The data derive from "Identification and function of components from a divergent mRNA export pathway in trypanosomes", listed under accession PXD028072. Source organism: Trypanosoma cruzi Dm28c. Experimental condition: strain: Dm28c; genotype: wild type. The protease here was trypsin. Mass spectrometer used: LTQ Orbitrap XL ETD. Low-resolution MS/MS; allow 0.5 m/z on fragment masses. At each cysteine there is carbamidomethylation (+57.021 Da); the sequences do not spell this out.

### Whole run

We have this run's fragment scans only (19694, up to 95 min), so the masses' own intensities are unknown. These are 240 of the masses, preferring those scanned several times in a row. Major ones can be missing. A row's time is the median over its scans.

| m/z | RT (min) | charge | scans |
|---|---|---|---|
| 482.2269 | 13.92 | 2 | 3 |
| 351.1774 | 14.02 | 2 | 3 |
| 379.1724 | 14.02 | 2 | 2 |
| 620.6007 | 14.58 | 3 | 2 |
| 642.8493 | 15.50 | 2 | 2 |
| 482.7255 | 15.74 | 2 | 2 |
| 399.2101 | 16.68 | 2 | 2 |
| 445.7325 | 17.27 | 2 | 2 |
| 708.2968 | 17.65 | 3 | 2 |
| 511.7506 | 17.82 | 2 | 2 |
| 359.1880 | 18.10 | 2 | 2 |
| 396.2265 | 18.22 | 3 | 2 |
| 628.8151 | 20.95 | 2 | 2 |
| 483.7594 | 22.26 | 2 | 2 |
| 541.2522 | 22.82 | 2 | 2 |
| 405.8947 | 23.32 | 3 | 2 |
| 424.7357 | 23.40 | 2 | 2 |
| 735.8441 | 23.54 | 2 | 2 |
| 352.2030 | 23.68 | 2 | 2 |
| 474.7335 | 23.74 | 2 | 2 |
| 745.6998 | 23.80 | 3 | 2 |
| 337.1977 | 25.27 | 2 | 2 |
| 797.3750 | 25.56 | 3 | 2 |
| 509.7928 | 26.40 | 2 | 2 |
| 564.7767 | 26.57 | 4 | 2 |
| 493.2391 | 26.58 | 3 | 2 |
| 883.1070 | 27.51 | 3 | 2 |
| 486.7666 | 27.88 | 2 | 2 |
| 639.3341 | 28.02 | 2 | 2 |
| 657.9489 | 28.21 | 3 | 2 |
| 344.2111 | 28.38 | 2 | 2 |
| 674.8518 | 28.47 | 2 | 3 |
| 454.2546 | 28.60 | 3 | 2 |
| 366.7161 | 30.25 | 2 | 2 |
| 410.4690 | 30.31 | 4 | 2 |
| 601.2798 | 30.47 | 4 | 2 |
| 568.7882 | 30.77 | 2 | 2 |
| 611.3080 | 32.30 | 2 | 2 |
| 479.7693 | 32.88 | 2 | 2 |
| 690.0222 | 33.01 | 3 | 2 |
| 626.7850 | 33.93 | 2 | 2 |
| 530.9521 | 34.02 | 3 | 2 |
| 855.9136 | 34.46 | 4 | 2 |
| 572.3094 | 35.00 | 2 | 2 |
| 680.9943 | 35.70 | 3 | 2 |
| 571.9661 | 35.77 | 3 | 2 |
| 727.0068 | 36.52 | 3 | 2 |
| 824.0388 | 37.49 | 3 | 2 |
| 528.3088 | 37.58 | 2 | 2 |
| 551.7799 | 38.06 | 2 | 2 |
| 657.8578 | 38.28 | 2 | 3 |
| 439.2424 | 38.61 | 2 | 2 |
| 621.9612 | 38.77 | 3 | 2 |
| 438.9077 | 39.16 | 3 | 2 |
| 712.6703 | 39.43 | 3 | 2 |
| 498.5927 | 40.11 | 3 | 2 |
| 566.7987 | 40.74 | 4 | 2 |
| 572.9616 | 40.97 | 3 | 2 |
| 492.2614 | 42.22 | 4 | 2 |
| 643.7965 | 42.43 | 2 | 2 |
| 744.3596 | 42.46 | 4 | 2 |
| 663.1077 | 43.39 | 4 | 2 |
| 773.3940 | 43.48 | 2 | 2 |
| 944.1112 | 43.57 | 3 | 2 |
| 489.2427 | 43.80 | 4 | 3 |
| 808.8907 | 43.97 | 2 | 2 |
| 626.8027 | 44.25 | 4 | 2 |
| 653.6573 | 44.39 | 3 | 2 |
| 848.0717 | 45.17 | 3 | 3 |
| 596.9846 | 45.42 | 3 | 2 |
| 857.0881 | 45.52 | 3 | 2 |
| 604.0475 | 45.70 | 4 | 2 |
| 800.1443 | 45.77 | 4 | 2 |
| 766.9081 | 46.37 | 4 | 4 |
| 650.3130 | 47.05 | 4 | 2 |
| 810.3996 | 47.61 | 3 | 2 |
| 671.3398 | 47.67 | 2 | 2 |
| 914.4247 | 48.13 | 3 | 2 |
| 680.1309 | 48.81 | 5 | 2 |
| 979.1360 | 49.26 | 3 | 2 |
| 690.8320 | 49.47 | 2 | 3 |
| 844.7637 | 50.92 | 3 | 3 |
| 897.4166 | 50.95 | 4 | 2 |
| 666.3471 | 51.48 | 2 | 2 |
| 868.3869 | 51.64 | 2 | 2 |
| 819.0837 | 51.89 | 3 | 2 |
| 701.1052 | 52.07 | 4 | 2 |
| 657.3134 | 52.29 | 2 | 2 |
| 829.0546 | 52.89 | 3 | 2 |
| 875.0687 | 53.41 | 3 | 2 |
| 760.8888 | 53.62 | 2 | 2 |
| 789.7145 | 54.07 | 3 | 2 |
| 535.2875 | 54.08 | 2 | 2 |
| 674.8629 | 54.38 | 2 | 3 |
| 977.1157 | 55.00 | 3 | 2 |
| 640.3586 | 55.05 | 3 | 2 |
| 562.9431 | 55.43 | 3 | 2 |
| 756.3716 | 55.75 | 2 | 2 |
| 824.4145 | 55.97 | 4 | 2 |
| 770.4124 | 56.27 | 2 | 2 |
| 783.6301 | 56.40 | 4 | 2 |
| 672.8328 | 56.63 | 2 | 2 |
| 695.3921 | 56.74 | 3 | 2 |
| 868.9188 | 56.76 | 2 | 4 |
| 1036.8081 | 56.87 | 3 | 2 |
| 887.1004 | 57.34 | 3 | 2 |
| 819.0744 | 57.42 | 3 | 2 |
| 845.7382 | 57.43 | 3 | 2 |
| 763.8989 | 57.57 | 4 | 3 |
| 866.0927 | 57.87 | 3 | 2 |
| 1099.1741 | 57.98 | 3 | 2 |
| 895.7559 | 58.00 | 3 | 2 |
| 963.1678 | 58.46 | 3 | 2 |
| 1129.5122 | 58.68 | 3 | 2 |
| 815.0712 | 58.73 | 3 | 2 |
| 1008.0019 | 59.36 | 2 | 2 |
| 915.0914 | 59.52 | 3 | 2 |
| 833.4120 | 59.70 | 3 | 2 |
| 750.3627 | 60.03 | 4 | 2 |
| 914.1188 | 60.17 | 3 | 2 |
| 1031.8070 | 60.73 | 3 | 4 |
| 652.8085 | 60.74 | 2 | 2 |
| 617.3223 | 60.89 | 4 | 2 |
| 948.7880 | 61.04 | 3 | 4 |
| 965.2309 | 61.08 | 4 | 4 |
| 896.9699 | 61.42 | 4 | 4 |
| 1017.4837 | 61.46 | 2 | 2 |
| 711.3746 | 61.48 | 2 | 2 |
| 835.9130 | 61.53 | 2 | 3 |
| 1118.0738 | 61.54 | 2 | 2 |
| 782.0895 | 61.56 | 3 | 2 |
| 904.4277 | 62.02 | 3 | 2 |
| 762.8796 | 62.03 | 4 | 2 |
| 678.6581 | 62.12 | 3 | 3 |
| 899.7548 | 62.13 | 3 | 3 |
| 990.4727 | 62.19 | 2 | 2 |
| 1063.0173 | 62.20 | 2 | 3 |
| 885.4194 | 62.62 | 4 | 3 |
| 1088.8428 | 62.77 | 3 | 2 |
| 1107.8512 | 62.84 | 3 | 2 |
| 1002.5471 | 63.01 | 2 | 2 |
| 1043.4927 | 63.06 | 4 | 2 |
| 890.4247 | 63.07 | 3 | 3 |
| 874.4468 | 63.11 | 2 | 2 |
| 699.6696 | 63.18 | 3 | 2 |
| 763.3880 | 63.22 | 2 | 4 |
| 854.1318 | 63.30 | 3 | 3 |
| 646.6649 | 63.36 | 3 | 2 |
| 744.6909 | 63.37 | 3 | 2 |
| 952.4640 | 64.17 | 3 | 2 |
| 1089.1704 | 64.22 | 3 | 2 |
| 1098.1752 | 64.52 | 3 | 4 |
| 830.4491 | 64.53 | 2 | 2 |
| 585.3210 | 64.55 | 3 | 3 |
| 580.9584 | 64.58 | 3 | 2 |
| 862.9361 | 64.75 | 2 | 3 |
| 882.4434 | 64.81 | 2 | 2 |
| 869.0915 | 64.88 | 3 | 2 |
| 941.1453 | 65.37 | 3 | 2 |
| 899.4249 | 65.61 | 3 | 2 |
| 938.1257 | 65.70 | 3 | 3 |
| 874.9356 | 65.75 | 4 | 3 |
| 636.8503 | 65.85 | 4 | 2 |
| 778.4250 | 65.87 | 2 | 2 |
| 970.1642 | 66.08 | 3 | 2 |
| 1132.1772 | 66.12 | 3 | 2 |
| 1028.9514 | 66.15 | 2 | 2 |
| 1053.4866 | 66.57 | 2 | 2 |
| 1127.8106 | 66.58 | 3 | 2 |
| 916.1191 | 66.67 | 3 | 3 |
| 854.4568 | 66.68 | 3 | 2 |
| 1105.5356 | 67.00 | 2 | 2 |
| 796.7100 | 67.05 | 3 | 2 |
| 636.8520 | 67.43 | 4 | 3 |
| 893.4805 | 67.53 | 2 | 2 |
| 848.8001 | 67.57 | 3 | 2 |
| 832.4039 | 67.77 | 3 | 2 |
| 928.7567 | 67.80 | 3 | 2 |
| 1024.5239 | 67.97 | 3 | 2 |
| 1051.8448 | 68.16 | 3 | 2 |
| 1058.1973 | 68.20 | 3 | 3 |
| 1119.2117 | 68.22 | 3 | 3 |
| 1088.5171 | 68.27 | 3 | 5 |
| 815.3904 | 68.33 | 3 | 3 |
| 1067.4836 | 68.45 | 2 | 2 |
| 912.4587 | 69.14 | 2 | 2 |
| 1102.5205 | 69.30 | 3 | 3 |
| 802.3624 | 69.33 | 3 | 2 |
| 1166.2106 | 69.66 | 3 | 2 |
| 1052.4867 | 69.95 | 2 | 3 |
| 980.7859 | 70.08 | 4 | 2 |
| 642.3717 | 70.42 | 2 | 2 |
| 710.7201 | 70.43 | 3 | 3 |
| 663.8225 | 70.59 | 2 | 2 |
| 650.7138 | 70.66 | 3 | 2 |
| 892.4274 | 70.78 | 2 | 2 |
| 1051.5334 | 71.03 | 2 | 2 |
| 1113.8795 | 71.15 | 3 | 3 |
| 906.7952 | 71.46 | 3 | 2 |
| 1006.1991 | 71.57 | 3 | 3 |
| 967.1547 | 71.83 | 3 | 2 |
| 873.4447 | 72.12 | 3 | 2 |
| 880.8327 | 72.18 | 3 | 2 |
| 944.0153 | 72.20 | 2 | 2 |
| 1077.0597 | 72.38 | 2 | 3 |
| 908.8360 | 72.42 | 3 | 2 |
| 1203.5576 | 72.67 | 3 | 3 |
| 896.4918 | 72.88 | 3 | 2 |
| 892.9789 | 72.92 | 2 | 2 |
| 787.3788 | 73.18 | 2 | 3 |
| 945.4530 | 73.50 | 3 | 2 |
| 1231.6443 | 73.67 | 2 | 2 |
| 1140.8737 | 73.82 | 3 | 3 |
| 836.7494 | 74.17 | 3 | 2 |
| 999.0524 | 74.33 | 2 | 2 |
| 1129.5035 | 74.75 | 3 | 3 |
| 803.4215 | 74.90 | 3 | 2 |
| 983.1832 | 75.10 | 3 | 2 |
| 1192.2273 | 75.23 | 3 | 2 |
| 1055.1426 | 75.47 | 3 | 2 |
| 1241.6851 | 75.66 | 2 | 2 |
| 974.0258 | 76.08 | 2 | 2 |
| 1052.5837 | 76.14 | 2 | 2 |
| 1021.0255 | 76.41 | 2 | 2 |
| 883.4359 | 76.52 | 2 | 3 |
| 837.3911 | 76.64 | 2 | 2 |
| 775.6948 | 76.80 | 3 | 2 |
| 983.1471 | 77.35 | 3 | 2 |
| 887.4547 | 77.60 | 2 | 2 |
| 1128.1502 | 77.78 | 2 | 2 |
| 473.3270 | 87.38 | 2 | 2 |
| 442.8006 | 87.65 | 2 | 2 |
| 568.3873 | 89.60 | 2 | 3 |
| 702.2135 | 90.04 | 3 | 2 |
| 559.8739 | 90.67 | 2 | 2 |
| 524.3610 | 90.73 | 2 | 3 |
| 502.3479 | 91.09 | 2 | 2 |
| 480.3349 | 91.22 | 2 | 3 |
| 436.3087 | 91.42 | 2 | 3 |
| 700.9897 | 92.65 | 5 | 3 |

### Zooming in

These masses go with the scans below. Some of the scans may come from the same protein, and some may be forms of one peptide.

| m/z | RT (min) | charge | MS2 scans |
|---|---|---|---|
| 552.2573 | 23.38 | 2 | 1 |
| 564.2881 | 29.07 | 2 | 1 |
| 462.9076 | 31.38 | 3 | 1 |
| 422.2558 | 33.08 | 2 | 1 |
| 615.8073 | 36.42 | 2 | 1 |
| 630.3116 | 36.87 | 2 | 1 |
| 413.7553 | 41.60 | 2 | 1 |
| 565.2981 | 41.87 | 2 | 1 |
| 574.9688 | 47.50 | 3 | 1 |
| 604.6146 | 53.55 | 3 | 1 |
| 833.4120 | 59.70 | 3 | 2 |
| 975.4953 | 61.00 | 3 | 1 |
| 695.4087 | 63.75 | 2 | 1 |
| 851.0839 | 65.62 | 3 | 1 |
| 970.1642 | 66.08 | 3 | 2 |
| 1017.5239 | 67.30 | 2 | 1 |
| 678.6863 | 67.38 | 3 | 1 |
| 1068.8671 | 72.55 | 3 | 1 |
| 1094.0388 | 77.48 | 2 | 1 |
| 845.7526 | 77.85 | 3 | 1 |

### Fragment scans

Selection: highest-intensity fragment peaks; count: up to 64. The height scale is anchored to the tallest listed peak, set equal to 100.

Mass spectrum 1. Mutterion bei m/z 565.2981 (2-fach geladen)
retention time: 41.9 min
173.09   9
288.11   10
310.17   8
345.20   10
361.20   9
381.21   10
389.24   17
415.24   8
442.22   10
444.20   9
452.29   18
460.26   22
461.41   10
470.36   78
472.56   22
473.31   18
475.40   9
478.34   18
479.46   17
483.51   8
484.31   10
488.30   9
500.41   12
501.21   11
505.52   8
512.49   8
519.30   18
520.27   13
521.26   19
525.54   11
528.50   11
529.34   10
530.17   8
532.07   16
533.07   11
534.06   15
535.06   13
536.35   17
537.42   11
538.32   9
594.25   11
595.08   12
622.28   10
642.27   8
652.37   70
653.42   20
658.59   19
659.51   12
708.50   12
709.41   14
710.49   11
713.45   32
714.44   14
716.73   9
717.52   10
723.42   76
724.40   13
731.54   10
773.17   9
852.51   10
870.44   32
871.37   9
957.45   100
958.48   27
Proposed sequence: TASFAVTAAYK (99%)
Protein: Aminopeptidase (TCDM_05225, V5BNS5)
Assigned peaks: 957.45 (y9), 470.36 (y9-H2O^2+), 723.42 (y7), 652.37 (y6), 870.44 (y8), 958.48 (y9 M+1), 460.26 (b5-H2O), 653.42 (y6 M+1), 452.29 (y4), 389.24 (b4-H2O), 724.40 (y7 M+1), 852.51 (y8-H2O), 381.21 (y3), 461.41 (b5-H2O M+1), 173.09 (b2), 871.37 (y8 M+1), 310.17 (y2)

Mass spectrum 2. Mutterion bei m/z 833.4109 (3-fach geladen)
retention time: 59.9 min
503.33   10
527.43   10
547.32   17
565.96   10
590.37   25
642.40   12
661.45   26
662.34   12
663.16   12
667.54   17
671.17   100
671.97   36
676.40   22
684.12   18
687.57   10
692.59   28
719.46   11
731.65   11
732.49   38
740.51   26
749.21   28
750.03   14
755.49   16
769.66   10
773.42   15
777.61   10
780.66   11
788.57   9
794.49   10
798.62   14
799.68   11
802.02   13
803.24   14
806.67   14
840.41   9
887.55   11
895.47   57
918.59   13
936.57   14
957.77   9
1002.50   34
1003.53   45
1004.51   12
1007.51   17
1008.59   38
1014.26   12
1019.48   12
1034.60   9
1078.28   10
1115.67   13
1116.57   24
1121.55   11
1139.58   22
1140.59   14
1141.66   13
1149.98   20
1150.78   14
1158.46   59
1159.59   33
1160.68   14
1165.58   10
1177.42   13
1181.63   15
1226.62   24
Proposed sequence: SLGNLREDEGSPQLYYEWITK (90%)
Protein: Aminopeptidase (TCDM_05225, V5BNS5)
Assigned peaks: 671.17 (y10^2+), 1158.46 (b11), 1002.50 (y7), 1159.59 (b11 M+1), 749.21 (b14^2+), 692.59 (b13^2+), 1226.62 (y9-NH3), 676.40 (y5), 1007.51 (y16^2+), 547.32 (y4), 1115.67 (y8)

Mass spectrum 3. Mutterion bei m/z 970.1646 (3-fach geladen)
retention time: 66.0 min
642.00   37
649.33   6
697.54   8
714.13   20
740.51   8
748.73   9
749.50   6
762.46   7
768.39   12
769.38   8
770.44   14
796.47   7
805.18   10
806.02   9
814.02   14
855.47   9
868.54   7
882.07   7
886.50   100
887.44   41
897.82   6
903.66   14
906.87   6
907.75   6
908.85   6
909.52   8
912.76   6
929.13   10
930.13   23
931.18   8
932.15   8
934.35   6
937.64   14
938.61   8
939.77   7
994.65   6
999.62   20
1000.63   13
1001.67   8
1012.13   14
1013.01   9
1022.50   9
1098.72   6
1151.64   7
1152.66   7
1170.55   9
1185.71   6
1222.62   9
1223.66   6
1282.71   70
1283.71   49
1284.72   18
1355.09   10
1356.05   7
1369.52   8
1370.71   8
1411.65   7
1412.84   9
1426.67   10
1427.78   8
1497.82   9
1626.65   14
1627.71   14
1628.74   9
Proposed sequence: SLPANVHSMGDLFQEPSVLPSIDVVEK (90%)
Protein: Aminopeptidase (TCDM_05225, V5BNS5)
Assigned peaks: 886.50 (y8), 1282.71 (y12), 1283.71 (y12 M+1), 887.44 (y8 M+1), 642.00 (y12^2+), 999.62 (y9), 770.44 (y14^2+), 814.02 (b15^2+), 1627.71 (b15 M+1), 903.66 (y25^3+), 1012.13 (b19^2+), 1626.65 (b15), 937.64 (b9), 1000.63 (y9 M+1), 1355.09 (y25^2+), 1497.82 (b14), 1222.62 (b12), 1369.52 (b13), 697.54 (y13-H2O^2+), 909.52 (a9), 740.51 (b14-H2O^2+), 938.61 (b9 M+1), 1370.71 (b13 M+1), 1151.64 (b22-H2O^2+), 868.54 (y8-H2O), 1223.66 (b12 M+1), 994.65 (b10), 1185.71 (y11), 1098.72 (y10)

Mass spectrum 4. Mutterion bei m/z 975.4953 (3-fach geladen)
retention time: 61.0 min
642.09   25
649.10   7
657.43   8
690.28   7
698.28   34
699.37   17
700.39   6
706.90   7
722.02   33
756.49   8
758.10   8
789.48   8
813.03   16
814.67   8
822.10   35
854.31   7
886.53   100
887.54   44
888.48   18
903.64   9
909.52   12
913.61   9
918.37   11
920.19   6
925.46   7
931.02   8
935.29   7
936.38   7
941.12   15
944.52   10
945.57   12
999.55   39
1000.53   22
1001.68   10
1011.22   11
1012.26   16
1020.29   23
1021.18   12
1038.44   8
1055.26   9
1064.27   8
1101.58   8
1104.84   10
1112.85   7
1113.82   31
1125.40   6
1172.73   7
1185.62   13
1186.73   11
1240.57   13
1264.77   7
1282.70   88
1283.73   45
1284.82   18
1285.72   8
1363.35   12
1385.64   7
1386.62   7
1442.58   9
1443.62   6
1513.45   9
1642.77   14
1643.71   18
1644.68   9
Compared with scan 3, this peptide measures about 15.99 Da heavier. Recurring here: that scan's y8, y9, y11, y12 and y12^2+. Moved by the same mass, divided by the ion's charge: scan 3's b13 to 1385.64, b15 to 1642.77, b15^2+ to 822.10, b19^2+ to 1020.29.
Proposed sequence: SLPANVHSM[Oxidation]GDLFQEPSVLPSIDVVEK (90%)
Protein: Aminopeptidase (TCDM_05225, V5BNS5)
Assigned peaks: 886.53 (y8), 1282.70 (y12), 1283.73 (y12 M+1), 887.54 (y8 M+1), 999.55 (y9), 822.10 (b15^2+), 642.09 (y12^2+), 1020.29 (b19^2+), 1000.53 (y9 M+1), 1643.71 (b15 M+1), 813.03 (b15-H2O^2+), 1642.77 (b15), 1185.62 (y11), 1011.22 (b19-H2O^2+), 1186.73 (y11 M+1), 789.48 (y7), 1385.64 (b13), 1386.62 (b13 M+1), 1264.77 (y12-H2O), 925.46 (a9), 1125.40 (b11)

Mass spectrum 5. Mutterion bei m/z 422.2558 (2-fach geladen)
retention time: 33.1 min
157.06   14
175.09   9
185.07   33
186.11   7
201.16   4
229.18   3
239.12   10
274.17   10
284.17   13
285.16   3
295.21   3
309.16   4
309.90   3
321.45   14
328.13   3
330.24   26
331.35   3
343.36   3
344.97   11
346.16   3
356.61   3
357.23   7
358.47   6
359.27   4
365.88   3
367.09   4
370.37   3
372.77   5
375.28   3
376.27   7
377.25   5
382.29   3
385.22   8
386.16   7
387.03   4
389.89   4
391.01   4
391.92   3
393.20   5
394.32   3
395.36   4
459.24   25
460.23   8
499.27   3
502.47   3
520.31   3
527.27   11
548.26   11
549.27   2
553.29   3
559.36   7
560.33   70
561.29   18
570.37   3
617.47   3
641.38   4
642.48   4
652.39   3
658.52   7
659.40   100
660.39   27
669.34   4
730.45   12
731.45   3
Proposed sequence: LAVTNAVR (99%)
Protein: Aminopeptidase (TCDM_05225, V5BNS5)
Assigned peaks: 659.40 (y6), 560.33 (y5), 185.07 (b2), 660.39 (y6 M+1), 330.24 (y6^2+), 459.24 (y4), 561.29 (y5 M+1), 157.06 (y1-H2O or a2), 284.17 (b3), 730.45 (y7), 274.17 (y2), 175.09 (y1), 460.23 (y4 M+1), 385.22 (b4), 669.34 (b7), 553.29 (b6-NH3), 652.39 (b7-NH3), 570.37 (b6), 499.27 (b5), 731.45 (y7 M+1), 328.13 (y3-NH3)

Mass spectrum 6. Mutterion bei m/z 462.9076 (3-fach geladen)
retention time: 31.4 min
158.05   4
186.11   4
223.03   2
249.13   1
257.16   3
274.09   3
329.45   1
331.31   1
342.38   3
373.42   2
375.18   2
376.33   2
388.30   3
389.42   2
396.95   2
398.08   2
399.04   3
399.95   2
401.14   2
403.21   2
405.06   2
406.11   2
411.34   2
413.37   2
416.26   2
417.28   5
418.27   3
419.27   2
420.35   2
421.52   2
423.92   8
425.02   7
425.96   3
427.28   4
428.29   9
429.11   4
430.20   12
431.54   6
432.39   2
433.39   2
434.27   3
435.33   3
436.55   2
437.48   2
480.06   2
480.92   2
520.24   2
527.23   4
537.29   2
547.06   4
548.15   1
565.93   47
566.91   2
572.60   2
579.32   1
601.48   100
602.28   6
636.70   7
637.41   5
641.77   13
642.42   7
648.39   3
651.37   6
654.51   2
Proposed sequence: NAAGNLALDSERR (99%)
Protein: Aminopeptidase (TCDM_05225, V5BNS5)
Assigned peaks: 601.48 (y11^2+), 565.93 (y10^2+), 428.29 (b5), 423.92 (y7^2+), 186.11 (b2), 388.30 (y6^2+), 257.16 (b3)

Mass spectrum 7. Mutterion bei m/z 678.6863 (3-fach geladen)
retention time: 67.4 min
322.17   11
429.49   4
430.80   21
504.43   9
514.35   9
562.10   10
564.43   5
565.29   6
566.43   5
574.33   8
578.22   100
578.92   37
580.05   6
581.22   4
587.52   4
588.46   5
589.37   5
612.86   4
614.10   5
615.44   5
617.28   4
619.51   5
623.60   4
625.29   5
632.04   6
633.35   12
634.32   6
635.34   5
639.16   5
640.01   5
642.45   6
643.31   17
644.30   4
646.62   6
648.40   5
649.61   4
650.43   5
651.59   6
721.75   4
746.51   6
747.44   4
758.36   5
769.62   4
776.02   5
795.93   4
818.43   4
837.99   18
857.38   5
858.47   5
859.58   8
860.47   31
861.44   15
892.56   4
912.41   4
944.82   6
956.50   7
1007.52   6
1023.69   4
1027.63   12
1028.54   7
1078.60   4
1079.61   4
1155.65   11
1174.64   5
Proposed sequence: VGEPFEVVVAFPESDSVVK (90%)
Protein: Generic methyltransferase (TCDM_04267, V5BR85)
Assigned peaks: 578.92 (b11-H2O^2+), 860.47 (y8), 430.80 (y8^2+), 861.44 (y8 M+1), 1027.63 (b10), 504.43 (y9^2+), 514.35 (b10^2+), 1028.54 (b10 M+1), 956.50 (b9), 1007.52 (y9), 589.37 (y11^2+), 1174.64 (b11), 857.38 (b8), 758.36 (b7), 1078.60 (y10), 617.28 (y6-NH3)

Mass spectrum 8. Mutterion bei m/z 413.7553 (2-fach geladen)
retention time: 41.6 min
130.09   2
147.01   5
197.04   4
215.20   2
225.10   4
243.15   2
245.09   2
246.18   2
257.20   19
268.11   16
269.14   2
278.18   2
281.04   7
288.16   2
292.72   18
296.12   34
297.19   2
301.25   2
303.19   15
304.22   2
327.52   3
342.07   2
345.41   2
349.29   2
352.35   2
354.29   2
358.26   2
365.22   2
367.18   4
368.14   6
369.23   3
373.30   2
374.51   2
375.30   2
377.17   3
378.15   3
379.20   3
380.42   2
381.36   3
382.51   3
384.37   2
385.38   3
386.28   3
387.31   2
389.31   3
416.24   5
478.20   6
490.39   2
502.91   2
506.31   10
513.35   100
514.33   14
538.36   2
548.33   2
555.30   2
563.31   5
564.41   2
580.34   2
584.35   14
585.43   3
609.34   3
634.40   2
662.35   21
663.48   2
Proposed sequence: ELAPLGVK (99%)
Protein: Aminopeptidase (TCDM_05225, V5BNS5)
Assigned peaks: 513.35 (y5), 296.12 (b3-H2O), 662.35 (b7-H2O), 257.20 (y5^2+), 292.72 (y6^2+), 303.19 (y3), 584.35 (y6), 514.33 (y5 M+1), 506.31 (b5-H2O), 416.24 (y4), 563.31 (b6-H2O), 147.01 (y1), 225.10 (b2-H2O), 585.43 (y6 M+1), 130.09 (y1-NH3), 663.48 (b7-H2O M+1), 564.41 (b6-H2O M+1)

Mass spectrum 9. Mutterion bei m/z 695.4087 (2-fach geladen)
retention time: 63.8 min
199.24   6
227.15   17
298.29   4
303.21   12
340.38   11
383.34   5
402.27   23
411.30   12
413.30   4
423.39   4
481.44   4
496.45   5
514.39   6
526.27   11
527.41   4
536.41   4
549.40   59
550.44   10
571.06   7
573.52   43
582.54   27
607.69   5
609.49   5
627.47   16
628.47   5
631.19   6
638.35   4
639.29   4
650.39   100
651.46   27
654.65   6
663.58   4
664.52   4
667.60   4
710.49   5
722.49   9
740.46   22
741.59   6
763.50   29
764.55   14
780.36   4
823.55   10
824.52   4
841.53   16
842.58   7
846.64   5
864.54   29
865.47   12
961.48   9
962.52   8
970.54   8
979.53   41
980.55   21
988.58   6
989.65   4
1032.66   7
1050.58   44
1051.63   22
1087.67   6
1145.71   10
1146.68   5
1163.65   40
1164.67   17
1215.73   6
Proposed sequence: LILADTLTFVQR (99%)
Protein: Aminopeptidase (TCDM_05225, V5BNS5)
Assigned peaks: 650.39 (y5), 549.40 (y4), 1050.58 (y9), 573.52 (y10-H2O^2+), 979.53 (y8), 1163.65 (y10), 864.54 (y7), 763.50 (y6), 651.46 (y5 M+1), 582.54 (y10^2+), 402.27 (y3), 740.46 (b7), 1051.63 (y9 M+1), 980.55 (y8 M+1), 1164.67 (y10 M+1), 227.15 (b2), 627.47 (b6), 841.53 (b8), 764.55 (y6 M+1), 303.21 (y2), 411.30 (b4), 865.47 (y7 M+1), 340.38 (b3), 526.27 (b5), 823.55 (b8-H2O), 550.44 (y4 M+1), 1145.71 (y10-H2O), 961.48 (y8-H2O), 722.49 (b7-H2O), 970.54 (b9-H2O), 1032.66 (y9-H2O), 842.58 (b8 M+1), 199.24 (a2), 741.59 (b7 M+1), 1215.73 (b11), 1087.67 (b10), 988.58 (b9), 383.34 (a4), 846.64 (y7-H2O), 609.49 (b6-H2O), 628.47 (b6 M+1), 989.65 (b9 M+1), 527.41 (b5 M+1)

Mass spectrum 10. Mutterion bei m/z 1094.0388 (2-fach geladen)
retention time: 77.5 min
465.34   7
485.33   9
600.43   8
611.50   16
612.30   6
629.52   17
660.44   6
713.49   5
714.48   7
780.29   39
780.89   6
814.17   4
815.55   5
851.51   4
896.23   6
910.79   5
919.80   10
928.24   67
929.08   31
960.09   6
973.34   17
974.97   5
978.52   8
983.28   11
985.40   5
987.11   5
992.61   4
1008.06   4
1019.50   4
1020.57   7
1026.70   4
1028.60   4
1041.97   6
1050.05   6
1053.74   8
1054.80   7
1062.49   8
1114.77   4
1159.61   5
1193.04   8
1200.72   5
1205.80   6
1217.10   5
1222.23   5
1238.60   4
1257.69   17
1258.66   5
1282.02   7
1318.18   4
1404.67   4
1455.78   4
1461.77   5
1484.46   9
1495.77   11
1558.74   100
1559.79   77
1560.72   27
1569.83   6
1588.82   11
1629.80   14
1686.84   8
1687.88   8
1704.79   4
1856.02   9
Proposed sequence: GFQPAGAPGFGVQM[Oxidation]LLDYFR (99%)
Protein: Aminopeptidase (TCDM_05225, V5BNS5)
Assigned peaks: 1558.74 (y13), 1559.79 (y13 M+1), 928.24 (y17^2+), 780.29 (y13^2+), 629.52 (b7 or y10^2+), 1257.69 (y10), 973.34 (y7), 611.50 (b7-H2O), 1629.80 (y14), 983.28 (y18-H2O^2+), 485.33 (y3), 600.43 (y4), 1686.84 (y15), 1687.88 (y15 M+1), 1569.83 (b16-H2O), 1258.66 (y10 M+1), 815.55 (y14^2+), 1200.72 (y9), 1461.77 (y12), 713.49 (y5), 1404.67 (y11)

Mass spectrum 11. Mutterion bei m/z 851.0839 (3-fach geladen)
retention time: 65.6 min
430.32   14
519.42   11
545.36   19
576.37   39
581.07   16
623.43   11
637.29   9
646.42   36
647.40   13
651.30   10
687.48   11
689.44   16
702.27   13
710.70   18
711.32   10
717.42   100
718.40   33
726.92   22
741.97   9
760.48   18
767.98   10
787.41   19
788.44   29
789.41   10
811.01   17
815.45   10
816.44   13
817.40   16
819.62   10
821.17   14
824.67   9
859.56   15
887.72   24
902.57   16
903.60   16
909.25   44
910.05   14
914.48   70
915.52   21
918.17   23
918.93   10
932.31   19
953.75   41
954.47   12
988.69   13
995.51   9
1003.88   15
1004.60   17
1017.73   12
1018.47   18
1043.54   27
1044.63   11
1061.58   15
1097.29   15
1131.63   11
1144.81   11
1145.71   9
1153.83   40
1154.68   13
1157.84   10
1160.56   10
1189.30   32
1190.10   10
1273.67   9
Proposed sequence: DGGDETKNPM[Oxidation]VIFIDSVATDAIAR (99%)
Protein: Aminopeptidase (TCDM_05225, V5BNS5)
Assigned peaks: 717.42 (y7), 914.48 (b9), 909.25 (b17-H2O^2+), 953.75 (b18^2+), 1153.83 (b22^2+), 646.42 (y6), 718.40 (y7 M+1), 1189.30 (b23^2+), 918.17 (b17^2+), 915.52 (b9 M+1), 545.36 (y5), 1018.47 (y10), 817.40 (b8), 1061.58 (b20^2+ or b10), 1097.29 (b21^2+), 430.32 (y4), 816.44 (y8), 647.40 (y6 M+1), 1131.63 (y11), 819.62 (y15^2+), 1160.56 (b11), 637.29 (b12^2+), 1273.67 (b12)

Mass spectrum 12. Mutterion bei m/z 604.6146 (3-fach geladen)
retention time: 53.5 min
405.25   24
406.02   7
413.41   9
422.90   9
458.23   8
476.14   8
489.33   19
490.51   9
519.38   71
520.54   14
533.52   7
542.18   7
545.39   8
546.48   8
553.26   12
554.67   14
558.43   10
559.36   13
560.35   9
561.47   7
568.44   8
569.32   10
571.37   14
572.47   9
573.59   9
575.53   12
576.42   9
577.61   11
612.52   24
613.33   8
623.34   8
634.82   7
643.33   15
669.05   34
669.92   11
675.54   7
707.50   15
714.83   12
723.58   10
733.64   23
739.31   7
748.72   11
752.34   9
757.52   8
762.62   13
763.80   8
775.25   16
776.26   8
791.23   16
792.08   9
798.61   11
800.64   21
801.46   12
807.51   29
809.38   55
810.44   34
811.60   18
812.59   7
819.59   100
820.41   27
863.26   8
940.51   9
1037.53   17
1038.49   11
Proposed sequence: SSGDELWPMPIGEEHK (99%)
Protein: Aminopeptidase (TCDM_05225, V5BNS5)
Assigned peaks: 819.59 (y14^2+), 519.38 (y9^2+), 809.38 (y7), 669.05 (y11^2+), 810.44 (y7 M+1), 612.52 (y10^2+), 733.64 (y12^2+), 1037.53 (y9), 775.25 (b7), 1038.49 (y9 M+1), 940.51 (y8), 863.26 (y15^2+), 776.26 (b7 M+1), 476.14 (b5), 458.23 (b5-H2O), 542.18 (y4)

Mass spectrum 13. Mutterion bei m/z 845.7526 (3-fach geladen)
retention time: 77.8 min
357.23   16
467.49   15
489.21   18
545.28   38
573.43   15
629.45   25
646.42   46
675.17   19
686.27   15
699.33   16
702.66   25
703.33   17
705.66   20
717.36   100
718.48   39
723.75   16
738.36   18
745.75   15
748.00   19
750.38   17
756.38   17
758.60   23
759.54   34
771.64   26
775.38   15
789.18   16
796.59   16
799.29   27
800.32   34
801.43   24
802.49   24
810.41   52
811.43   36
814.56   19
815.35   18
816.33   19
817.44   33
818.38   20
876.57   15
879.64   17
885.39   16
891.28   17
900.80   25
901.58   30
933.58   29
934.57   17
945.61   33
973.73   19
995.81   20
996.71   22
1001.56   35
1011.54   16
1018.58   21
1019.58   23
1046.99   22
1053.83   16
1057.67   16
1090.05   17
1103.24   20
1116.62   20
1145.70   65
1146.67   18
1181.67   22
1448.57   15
Relative to scan 11, the neutral mass is about 15.99 Da lighter. Recurring here: scan 11's y5, y6, y7, y8 and y10. Moved by the same mass, divided by the ion's charge: scan 11's b12^2+ to 629.45, b18^2+ to 945.61, b22^2+ to 1145.70.
Proposed sequence: DGGDETKNPMVIFIDSVATDAIAR (99%)
Protein: Aminopeptidase (TCDM_05225, V5BNS5)
Assigned peaks: 717.36 (y7), 1145.70 (b22^2+), 646.42 (y6), 718.48 (y7 M+1), 545.28 (y5), 800.32 (b8-NH3), 759.54 (b14^2+), 945.61 (b18^2+), 629.45 (b12^2+), 1018.58 (y10), 816.33 (y8), 750.38 (b14-H2O^2+), 703.33 (b7), 699.33 (y7-H2O), 1053.83 (b20^2+), 686.27 (b7-NH3)

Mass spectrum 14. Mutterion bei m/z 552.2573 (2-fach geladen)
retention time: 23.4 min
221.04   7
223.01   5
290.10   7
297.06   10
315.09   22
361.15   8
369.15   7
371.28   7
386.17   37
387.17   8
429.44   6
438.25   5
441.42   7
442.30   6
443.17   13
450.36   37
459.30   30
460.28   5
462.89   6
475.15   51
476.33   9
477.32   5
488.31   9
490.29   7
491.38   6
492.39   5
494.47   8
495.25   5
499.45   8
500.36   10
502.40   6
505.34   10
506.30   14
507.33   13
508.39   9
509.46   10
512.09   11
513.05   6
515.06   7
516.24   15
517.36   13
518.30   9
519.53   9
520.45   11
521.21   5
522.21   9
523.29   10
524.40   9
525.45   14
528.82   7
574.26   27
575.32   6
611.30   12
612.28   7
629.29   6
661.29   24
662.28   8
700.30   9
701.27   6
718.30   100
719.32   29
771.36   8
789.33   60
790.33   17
Proposed sequence: DAQAGSVNADR (99%)
Protein: Aminopeptidase (TCDM_05225, V5BNS5)
Assigned peaks: 718.30 (y7), 789.33 (y8), 475.15 (y4), 386.17 (b4), 450.36 (y9-H2O^2+), 459.30 (y9^2+), 719.32 (y7 M+1), 574.26 (y5), 661.29 (y6), 315.09 (b3), 790.33 (y8 M+1), 443.17 (b5), 611.30 (b7-H2O), 512.09 (b6-H2O), 297.06 (b3-H2O), 476.33 (y4 M+1), 700.30 (y7-H2O), 771.36 (y8-H2O), 387.17 (b4 M+1), 662.28 (y6 M+1), 361.15 (y3), 290.10 (y2), 369.15 (b4-NH3), 629.29 (b7), 575.32 (y5 M+1)

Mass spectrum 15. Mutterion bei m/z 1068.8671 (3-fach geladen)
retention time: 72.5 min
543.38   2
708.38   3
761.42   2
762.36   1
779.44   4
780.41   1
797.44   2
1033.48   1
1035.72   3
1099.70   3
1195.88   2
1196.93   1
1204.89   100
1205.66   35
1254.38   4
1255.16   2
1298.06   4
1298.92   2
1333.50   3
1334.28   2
Proposed sequence: unassigned

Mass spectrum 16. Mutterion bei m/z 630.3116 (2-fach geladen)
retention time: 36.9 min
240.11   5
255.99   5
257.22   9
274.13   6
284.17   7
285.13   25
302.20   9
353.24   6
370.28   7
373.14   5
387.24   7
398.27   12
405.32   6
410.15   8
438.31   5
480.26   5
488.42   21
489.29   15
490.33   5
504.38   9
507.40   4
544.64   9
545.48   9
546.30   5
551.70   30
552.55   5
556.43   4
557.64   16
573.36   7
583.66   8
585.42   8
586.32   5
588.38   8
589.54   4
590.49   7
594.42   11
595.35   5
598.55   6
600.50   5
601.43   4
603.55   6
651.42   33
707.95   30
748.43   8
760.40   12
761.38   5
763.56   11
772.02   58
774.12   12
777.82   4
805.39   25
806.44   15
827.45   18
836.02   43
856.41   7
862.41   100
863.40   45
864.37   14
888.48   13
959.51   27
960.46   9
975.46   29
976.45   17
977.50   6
Proposed sequence: GNIIGGCVNEAR (99%)
Protein: Aminopeptidase (TCDM_05225, V5BNS5)
Assigned peaks: 862.41 (y8), 863.40 (y8 M+1), 975.46 (y9), 805.39 (y7), 285.13 (b3), 488.42 (y9^2+), 976.45 (y9 M+1), 489.29 (y4), 806.44 (y7 M+1), 398.27 (b4), 257.22 (a3), 588.38 (y5), 748.43 (y6), 370.28 (a4), 438.31 (b5-NH3), 490.33 (y4 M+1)

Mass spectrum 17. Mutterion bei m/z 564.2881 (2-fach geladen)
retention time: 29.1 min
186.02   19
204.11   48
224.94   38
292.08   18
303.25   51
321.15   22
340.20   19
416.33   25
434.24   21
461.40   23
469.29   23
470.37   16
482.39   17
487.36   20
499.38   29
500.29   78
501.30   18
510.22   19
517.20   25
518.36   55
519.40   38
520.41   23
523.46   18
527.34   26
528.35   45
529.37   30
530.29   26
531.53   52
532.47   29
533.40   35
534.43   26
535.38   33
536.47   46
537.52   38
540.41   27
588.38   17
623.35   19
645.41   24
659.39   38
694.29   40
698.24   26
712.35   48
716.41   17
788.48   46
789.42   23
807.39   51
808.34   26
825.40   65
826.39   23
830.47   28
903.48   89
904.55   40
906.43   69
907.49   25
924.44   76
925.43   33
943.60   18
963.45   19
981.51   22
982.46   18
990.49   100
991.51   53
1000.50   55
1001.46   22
Proposed sequence: HSDEATALVGK (99%)
Protein: Aminopeptidase (TCDM_05225, V5BNS5)
Assigned peaks: 990.49 (y10), 903.48 (y9), 924.44 (b9), 906.43 (b9-H2O), 825.40 (b8), 991.51 (y10 M+1), 303.25 (y3), 807.39 (b8-H2O), 204.11 (y2), 712.35 (b7), 788.48 (y8), 904.55 (y9 M+1), 694.29 (b7-H2O), 659.39 (y7), 925.43 (b9 M+1), 808.34 (b8-H2O M+1), 416.33 (y4), 907.49 (b9-H2O M+1), 826.39 (b8 M+1), 469.29 (b4 or y5-H2O), 789.42 (y8 M+1), 981.51 (b10), 321.15 (b6^2+ or y7-H2O^2+), 487.36 (y5), 963.45 (b10-H2O), 340.20 (b3), 982.46 (b10 M+1), 588.38 (y6)

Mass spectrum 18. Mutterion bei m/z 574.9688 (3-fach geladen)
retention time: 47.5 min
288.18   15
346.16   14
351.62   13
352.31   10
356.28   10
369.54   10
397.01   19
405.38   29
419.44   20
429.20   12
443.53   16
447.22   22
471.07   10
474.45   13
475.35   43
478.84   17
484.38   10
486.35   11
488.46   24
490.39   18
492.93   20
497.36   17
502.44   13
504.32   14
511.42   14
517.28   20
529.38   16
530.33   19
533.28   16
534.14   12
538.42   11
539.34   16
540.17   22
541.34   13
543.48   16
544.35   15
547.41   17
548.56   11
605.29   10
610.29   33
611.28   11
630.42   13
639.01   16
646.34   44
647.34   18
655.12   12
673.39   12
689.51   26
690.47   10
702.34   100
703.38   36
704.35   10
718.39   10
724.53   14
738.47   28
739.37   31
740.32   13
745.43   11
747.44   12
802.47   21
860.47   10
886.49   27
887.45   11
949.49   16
Proposed sequence: HKPYLVVFEYTGNR (75%) or another sequence or form (25%)
Protein: Aminopeptidase (TCDM_05225, V5BNS5), if the peptide is right
Assigned peaks: 610.29 (y5), 739.37 (y6), 738.47 (b6), 886.49 (y7), 689.51 (b11^2+), 447.22 (y4), 492.93 (b8^2+), 419.44 (b7^2+), 639.01 (b10^2+), 346.16 (y3), 740.32 (y6 M+1), 429.20 (y4-H2O), 887.45 (y7 M+1), 611.28 (y5 M+1)

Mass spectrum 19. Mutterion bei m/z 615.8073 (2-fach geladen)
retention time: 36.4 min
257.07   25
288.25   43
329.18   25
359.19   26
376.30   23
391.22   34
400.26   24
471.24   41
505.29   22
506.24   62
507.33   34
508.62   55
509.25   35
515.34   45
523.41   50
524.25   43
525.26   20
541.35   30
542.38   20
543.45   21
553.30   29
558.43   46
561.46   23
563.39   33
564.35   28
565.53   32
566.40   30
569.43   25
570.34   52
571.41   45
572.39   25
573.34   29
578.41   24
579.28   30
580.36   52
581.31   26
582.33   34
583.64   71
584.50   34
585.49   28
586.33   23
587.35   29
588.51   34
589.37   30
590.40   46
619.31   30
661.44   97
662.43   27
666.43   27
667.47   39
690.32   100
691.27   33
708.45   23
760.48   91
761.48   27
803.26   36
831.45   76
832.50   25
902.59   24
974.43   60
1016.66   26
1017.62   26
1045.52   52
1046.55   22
Proposed sequence: NAAGNLALDSER (99%)
Protein: Aminopeptidase (TCDM_05225, V5BNS5)
Assigned peaks: 690.32 (y6), 506.24 (y4), 974.43 (y9), 1045.52 (y10), 523.41 (y10^2+), 803.26 (y7), 391.22 (y3), 691.27 (y6 M+1), 619.31 (y5), 541.35 (b6), 257.07 (b3), 400.26 (a5), 1046.55 (y10 M+1)

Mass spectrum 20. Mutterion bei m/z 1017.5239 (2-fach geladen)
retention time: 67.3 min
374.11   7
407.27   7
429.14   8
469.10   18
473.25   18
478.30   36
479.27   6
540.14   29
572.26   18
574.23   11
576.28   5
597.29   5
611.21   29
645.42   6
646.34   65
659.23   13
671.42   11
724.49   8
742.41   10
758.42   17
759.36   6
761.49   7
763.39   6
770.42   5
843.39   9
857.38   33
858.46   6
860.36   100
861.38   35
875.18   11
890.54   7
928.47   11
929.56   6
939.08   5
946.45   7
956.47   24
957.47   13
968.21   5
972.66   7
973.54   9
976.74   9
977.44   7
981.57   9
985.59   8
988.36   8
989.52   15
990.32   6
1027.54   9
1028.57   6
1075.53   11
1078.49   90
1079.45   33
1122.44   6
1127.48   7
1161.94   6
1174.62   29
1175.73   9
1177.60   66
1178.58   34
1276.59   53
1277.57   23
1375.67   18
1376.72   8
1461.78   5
Same neutral mass as scan 7, at another charge and at about the same time. The peaks in common include scan 7's b7, b8, b9, b10, b11, y8 and y10.
Proposed sequence: VGEPFEVVVAFPESDSVVK (99%)
Protein: Generic methyltransferase (TCDM_04267, V5BR85)
Assigned peaks: 860.36 (y8), 1078.49 (y10), 1177.60 (y11), 1276.59 (y12), 861.38 (y8 M+1), 1178.58 (y11 M+1), 857.38 (b8), 1079.45 (y10 M+1), 1174.62 (b11), 956.47 (b9), 1277.57 (y12 M+1), 1375.67 (y13), 758.42 (b7), 989.52 (y9-H2O), 659.23 (b6), 957.47 (b9 M+1), 928.47 (a9), 875.18 (y16^2+), 843.39 (y8-NH3), 1175.73 (b11 M+1), 1027.54 (b10), 1376.72 (y13 M+1), 858.46 (b8 M+1), 759.36 (b7 M+1), 1028.57 (b10 M+1), 763.39 (y7), 968.21 (y18^2+)

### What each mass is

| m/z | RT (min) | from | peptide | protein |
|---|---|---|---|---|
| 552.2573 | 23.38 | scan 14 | DAQAGSVNADR | Aminopeptidase (V5BNS5) |
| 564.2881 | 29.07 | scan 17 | HSDEATALVGK | Aminopeptidase (V5BNS5) |
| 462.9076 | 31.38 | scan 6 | NAAGNLALDSERR | Aminopeptidase (V5BNS5) |
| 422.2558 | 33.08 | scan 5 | LAVTNAVR | Aminopeptidase (V5BNS5) |
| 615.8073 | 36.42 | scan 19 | NAAGNLALDSER | Aminopeptidase (V5BNS5) |
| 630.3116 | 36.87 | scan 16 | GNIIGGCVNEAR | Aminopeptidase (V5BNS5) |
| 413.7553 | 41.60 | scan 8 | ELAPLGVK | Aminopeptidase (V5BNS5) |
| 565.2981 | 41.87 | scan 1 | TASFAVTAAYK | Aminopeptidase (V5BNS5) |
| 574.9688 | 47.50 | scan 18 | HKPYLVVFEYTGNR (uncertain) | Aminopeptidase (V5BNS5), if the peptide is right |
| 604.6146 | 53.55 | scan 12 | SSGDELWPMPIGEEHK | Aminopeptidase (V5BNS5) |
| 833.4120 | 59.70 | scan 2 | SLGNLREDEGSPQLYYEWITK | Aminopeptidase (V5BNS5) |
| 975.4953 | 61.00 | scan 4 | SLPANVHSM[Oxidation]GDLFQEPSVLPSIDVVEK | Aminopeptidase (V5BNS5) |
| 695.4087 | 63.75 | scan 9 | LILADTLTFVQR | Aminopeptidase (V5BNS5) |
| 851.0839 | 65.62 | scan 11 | DGGDETKNPM[Oxidation]VIFIDSVATDAIAR | Aminopeptidase (V5BNS5) |
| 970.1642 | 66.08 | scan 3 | SLPANVHSMGDLFQEPSVLPSIDVVEK | Aminopeptidase (V5BNS5) |
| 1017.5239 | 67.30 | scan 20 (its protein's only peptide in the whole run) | VGEPFEVVVAFPESDSVVK | Generic methyltransferase (V5BR85) (rests on one peptide) |
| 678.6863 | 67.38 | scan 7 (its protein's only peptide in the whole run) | VGEPFEVVVAFPESDSVVK | Generic methyltransferase (V5BR85) (rests on one peptide) |
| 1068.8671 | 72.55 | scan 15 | no label | - |
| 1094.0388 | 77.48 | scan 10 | GFQPAGAPGFGVQM[Oxidation]LLDYFR | Aminopeptidase (V5BNS5) |
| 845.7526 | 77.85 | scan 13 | DGGDETKNPMVIFIDSVATDAIAR | Aminopeptidase (V5BNS5) |

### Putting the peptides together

- Scans 1, 2, 3, 4, 5, 6, 8, 9, 10, 11, 12, 13, 14, 16, 17 and 19: 14 peptides of Aminopeptidase (TCDM_05225, V5BNS5). These scans cover residues 35-45, 67-79, 96-103, 117-154, 163-227, 268-278, 365-376, 425-440 and 495-514 of its 584 residues. Scan 18 may belong here too.